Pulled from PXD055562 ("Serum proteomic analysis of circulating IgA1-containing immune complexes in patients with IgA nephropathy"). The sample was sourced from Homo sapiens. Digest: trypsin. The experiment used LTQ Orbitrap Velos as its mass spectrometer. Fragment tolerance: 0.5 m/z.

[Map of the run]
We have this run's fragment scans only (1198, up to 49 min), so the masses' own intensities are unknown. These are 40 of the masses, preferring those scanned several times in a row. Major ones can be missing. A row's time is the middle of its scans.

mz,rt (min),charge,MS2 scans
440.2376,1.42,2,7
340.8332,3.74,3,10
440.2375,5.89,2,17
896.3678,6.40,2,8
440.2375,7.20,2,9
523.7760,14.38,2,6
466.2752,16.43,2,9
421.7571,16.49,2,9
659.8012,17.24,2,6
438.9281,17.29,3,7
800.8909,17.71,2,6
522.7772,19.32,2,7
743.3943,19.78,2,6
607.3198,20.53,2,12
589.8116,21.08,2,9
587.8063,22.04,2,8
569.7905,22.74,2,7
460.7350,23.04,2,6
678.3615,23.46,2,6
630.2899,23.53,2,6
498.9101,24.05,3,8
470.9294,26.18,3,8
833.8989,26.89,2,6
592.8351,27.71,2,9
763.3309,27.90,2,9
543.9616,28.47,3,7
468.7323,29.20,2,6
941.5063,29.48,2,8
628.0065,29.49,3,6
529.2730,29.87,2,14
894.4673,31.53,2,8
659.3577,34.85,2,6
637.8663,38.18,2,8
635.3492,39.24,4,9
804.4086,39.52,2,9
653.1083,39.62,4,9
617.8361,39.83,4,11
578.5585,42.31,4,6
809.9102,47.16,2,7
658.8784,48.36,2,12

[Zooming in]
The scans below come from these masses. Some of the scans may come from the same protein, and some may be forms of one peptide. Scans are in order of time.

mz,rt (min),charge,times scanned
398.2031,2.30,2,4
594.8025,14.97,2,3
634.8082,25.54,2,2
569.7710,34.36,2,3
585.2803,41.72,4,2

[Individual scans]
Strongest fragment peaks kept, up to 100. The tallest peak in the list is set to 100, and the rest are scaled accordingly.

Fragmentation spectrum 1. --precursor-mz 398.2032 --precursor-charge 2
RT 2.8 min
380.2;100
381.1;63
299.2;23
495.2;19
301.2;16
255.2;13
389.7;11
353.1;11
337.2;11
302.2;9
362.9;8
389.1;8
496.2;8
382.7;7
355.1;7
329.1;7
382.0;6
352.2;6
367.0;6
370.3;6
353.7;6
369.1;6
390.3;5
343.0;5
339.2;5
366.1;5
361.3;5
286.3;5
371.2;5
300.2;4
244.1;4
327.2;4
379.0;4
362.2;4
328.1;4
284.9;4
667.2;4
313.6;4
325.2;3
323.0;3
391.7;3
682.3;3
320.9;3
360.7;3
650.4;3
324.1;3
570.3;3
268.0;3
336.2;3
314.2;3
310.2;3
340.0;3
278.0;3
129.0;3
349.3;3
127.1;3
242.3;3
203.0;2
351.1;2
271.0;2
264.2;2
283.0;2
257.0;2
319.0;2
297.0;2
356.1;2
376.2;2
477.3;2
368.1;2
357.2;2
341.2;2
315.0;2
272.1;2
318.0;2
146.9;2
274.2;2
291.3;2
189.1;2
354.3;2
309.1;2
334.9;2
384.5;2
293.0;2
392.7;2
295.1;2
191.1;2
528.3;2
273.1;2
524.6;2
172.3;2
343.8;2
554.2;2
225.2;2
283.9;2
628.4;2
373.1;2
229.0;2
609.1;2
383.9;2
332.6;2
Fragment assignments: b5-H2O = 380.2, y3 or b4 = 301.2, b6 or y5 = 495.2, precursor-H2O++ = 389.1
Leading candidate: GEGGPPGPK (85%)
Protein: Collagen alpha-1(V) chain (COL5A1, P20908)

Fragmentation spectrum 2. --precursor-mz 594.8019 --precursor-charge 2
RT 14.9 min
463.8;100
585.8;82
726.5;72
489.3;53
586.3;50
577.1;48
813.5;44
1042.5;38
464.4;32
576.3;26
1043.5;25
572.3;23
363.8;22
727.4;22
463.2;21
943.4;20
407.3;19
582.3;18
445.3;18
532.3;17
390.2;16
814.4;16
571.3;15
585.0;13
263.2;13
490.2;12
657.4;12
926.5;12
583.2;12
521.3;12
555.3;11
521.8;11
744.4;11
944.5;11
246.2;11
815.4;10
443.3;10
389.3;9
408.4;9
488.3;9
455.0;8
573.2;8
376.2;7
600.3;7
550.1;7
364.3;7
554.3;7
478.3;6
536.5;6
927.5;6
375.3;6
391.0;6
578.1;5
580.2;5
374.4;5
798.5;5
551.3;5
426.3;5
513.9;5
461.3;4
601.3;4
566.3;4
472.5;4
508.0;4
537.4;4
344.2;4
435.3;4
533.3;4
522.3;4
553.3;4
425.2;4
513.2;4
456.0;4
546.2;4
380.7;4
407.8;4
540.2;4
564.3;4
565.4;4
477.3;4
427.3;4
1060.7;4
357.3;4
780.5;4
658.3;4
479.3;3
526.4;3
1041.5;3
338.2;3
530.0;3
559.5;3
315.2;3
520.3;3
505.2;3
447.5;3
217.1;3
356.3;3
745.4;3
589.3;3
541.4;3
Fragment assignments: y2 +AR = 246.2, y3 +K = 374.4, y6 +NTH = 726.5, y6++ = 363.8, y7 +S = 813.5, y7++ = 407.3, y8 +M = 944.5, b3 +MIM = 376.2, b4 +S = 463.2, b5 +N = 577.1, b7 +TH = 815.4, b8 +K = 943.4, y3-H2O = 356.3, y3-NH3 = 357.3, a2 = 217.1, a4 = 435.3, b8-NH3 or y8-H2O = 926.5, precursor-H2O++ = 585.8, b5 13C = 578.1, y6 13C = 727.4, y7 13C = 814.4
Leading candidate: MIMSNTHKAR (90%)
Protein: BTB/POZ domain-containing protein 16 (BTBD16, Q32M84)

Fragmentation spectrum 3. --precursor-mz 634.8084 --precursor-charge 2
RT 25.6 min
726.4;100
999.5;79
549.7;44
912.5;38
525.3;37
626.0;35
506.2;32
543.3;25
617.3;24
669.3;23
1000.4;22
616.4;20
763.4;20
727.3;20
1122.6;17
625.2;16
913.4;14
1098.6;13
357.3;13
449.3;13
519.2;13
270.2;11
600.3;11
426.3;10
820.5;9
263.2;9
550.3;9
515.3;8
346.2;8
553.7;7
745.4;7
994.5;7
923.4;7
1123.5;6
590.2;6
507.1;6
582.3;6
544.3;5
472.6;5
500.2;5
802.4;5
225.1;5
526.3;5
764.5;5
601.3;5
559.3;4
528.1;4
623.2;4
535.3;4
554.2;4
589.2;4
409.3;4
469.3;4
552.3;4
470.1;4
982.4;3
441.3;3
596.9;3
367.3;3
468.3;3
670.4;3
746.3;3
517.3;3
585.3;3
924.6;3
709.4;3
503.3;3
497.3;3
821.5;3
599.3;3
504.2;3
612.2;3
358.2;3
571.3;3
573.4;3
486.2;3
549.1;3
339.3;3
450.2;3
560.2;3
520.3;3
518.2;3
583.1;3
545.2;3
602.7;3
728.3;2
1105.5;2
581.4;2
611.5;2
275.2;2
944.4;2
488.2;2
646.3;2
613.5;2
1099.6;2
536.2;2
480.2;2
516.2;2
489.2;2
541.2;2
Fragment assignments: y2 +QK = 275.2, y3 +A = 346.2, y4 +C = 449.3, y5 +G = 506.2, y6 +Y = 669.3, y7 +G = 726.4, y8 +W = 912.5, y9 +S = 999.5, y10 +V = 1098.6, y10++ = 549.7, b3 +GIV = 270.2, b4 +S = 357.3, b5 +W = 543.3, b6 +G = 600.3, b7 +Y = 763.4, b8 +G = 820.5, b9 +C = 923.4, b10 +A = 994.5, b11 +Q = 1122.6, y5-H2O = 488.2, y7-NH3 = 709.4, b4-H2O = 339.3, b5-H2O = 525.3, b6-H2O = 582.3, b7-H2O = 745.4, b8-H2O = 802.4, b11-NH3 = 1105.5, a5 = 515.3, precursor-H2O++ = 626.0, b4 13C = 358.2, y4 13C = 450.2, y5 13C = 507.1, b5 13C = 544.3, b6-H2O 13C = 583.1, b6 13C = 601.3, y6 13C = 670.4, y7 13C = 727.3, b7-H2O 13C = 746.3, b7 13C = 764.5, b8 13C = 821.5, y8 13C = 913.4, b9 13C = 924.6, y9 13C = 1000.4, y10 13C = 1099.6, b11 13C = 1123.5
Leading candidate: GIVSWGYGCAQK (99%)
Protein: Trypsin (P00761, Sus scrofa) (or a close relative), a common contaminant

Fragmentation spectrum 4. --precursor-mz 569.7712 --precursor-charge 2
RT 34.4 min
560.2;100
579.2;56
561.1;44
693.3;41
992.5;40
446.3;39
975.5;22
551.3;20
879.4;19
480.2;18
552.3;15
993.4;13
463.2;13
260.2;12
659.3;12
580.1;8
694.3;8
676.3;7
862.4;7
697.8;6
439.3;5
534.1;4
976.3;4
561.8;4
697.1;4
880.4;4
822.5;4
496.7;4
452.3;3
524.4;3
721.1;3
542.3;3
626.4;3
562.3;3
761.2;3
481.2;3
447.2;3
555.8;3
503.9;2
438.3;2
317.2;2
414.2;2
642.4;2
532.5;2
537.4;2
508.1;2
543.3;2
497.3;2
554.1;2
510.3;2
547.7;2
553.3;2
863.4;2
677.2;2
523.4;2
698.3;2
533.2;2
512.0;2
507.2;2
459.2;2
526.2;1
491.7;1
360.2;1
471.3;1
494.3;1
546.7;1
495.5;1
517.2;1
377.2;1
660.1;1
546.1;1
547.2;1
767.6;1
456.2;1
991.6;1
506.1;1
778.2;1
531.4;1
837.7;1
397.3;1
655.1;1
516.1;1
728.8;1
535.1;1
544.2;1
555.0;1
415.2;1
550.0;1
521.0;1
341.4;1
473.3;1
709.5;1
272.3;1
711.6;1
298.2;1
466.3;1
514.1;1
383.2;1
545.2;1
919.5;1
Fragment assignments: y2 +IQ = 260.2, y3 +W = 446.3, y4 +N = 560.2, y5 +V = 659.3, y6 +Y = 822.5, b3 +VCN = 317.2, b4 +Y = 480.2, b5 +V = 579.2, b6 +N = 693.3, b7 +W = 879.4, b8 +I = 992.5, y4-H2O = 542.3, y5-NH3 = 642.4, b4-NH3 = 463.2, b6-NH3 = 676.3, b7-NH3 = 862.4, b8-NH3 = 975.5, a5 = 551.3, y3 13C = 447.2, b4 13C = 481.2, b5 13C = 580.1, b6-NH3 13C = 677.2, b6 13C = 694.3, b7-NH3 13C = 863.4, b7 13C = 880.4, b8-NH3 13C = 976.3, b8 13C = 993.4
Leading candidate: VCNYVNWIQ (99%)
Protein: Trypsin (P00761, Sus scrofa), a common contaminant

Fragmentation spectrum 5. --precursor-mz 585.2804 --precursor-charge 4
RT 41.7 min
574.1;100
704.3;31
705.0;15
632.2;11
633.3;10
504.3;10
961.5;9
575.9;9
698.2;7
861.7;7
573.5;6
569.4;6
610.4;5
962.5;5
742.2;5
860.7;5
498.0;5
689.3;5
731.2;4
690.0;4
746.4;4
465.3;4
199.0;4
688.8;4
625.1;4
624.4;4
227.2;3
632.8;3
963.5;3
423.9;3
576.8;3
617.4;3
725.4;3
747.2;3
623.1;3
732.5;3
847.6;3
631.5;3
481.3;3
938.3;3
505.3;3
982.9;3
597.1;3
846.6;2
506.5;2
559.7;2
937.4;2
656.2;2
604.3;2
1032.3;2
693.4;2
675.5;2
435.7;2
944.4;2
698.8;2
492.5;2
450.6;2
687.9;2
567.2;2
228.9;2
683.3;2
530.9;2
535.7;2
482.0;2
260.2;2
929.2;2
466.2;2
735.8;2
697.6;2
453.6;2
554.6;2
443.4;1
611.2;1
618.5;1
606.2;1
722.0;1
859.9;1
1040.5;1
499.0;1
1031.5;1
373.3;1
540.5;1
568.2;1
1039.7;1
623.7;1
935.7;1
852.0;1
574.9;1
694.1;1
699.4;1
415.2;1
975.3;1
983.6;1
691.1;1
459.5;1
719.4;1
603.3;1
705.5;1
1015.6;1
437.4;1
Fragment assignments: y4 = 504.3, y6 +AN = 689.3, y7 +G = 746.4, b6 = 574.1, b18++ = 961.5, y4 13C = 505.3, b6 13C = 574.9
Leading candidate: MGANSLERM(ox)GLERMGANSLER (20%); else SVCTLQITDTTGSHQFPAM(ox)QR selected as M+1 (5%)
The fragments do not clearly separate these candidates.
Protein: Heterogeneous nuclear ribonucleoprotein M (HNRNPM, P52272), if the peptide is right

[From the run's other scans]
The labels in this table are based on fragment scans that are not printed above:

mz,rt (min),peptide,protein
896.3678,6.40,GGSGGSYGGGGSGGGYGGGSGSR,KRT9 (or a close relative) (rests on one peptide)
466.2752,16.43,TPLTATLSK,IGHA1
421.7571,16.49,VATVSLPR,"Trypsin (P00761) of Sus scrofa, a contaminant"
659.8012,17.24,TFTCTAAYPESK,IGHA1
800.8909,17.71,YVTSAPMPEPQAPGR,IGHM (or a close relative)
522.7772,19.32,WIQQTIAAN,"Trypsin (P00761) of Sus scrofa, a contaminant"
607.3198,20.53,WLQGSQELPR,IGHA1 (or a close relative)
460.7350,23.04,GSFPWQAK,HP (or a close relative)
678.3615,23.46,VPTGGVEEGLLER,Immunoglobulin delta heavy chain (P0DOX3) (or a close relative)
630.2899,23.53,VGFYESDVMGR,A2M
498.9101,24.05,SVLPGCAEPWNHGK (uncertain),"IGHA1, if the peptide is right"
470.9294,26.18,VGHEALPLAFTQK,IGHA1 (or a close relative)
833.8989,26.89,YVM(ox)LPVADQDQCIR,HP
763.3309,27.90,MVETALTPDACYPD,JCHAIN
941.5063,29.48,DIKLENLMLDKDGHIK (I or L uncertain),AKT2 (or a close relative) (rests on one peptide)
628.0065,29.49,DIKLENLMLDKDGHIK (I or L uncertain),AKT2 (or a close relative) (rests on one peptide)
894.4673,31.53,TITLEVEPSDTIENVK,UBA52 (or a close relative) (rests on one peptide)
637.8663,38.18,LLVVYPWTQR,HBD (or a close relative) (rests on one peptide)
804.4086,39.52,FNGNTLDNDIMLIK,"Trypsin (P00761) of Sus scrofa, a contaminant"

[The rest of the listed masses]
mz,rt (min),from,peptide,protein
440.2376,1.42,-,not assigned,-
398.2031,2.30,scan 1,GEGGPPGPK,COL5A1
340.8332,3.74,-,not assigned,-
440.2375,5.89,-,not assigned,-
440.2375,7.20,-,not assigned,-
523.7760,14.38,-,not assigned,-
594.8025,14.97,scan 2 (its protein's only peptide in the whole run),MIMSNTHKAR,BTBD16 (rests on one peptide)
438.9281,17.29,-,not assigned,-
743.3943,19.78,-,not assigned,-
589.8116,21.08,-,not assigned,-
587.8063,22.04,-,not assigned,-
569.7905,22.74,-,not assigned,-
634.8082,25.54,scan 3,GIVSWGYGCAQK,"Trypsin (P00761) of Sus scrofa (or a close relative), a contaminant"
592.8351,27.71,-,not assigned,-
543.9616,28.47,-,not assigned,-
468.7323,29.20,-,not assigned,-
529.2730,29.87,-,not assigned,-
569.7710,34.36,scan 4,VCNYVNWIQ,"Trypsin (P00761) of Sus scrofa, a contaminant"
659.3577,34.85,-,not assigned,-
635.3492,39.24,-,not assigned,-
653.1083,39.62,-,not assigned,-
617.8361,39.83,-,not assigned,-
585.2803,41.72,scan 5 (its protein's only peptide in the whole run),MGANSLERM(ox)GLERMGANSLER (only a guess),"HNRNPM, if the peptide is right (rests on one peptide)"
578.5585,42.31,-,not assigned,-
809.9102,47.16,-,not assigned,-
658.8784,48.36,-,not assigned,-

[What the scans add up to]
- Scans 3 and 4: 2 peptides of Trypsin (P00761, Sus scrofa), a common contaminant. These scans cover residues 197-208 and 217-225 of its 231 residues. 1 of the peptides could also come from a close relative.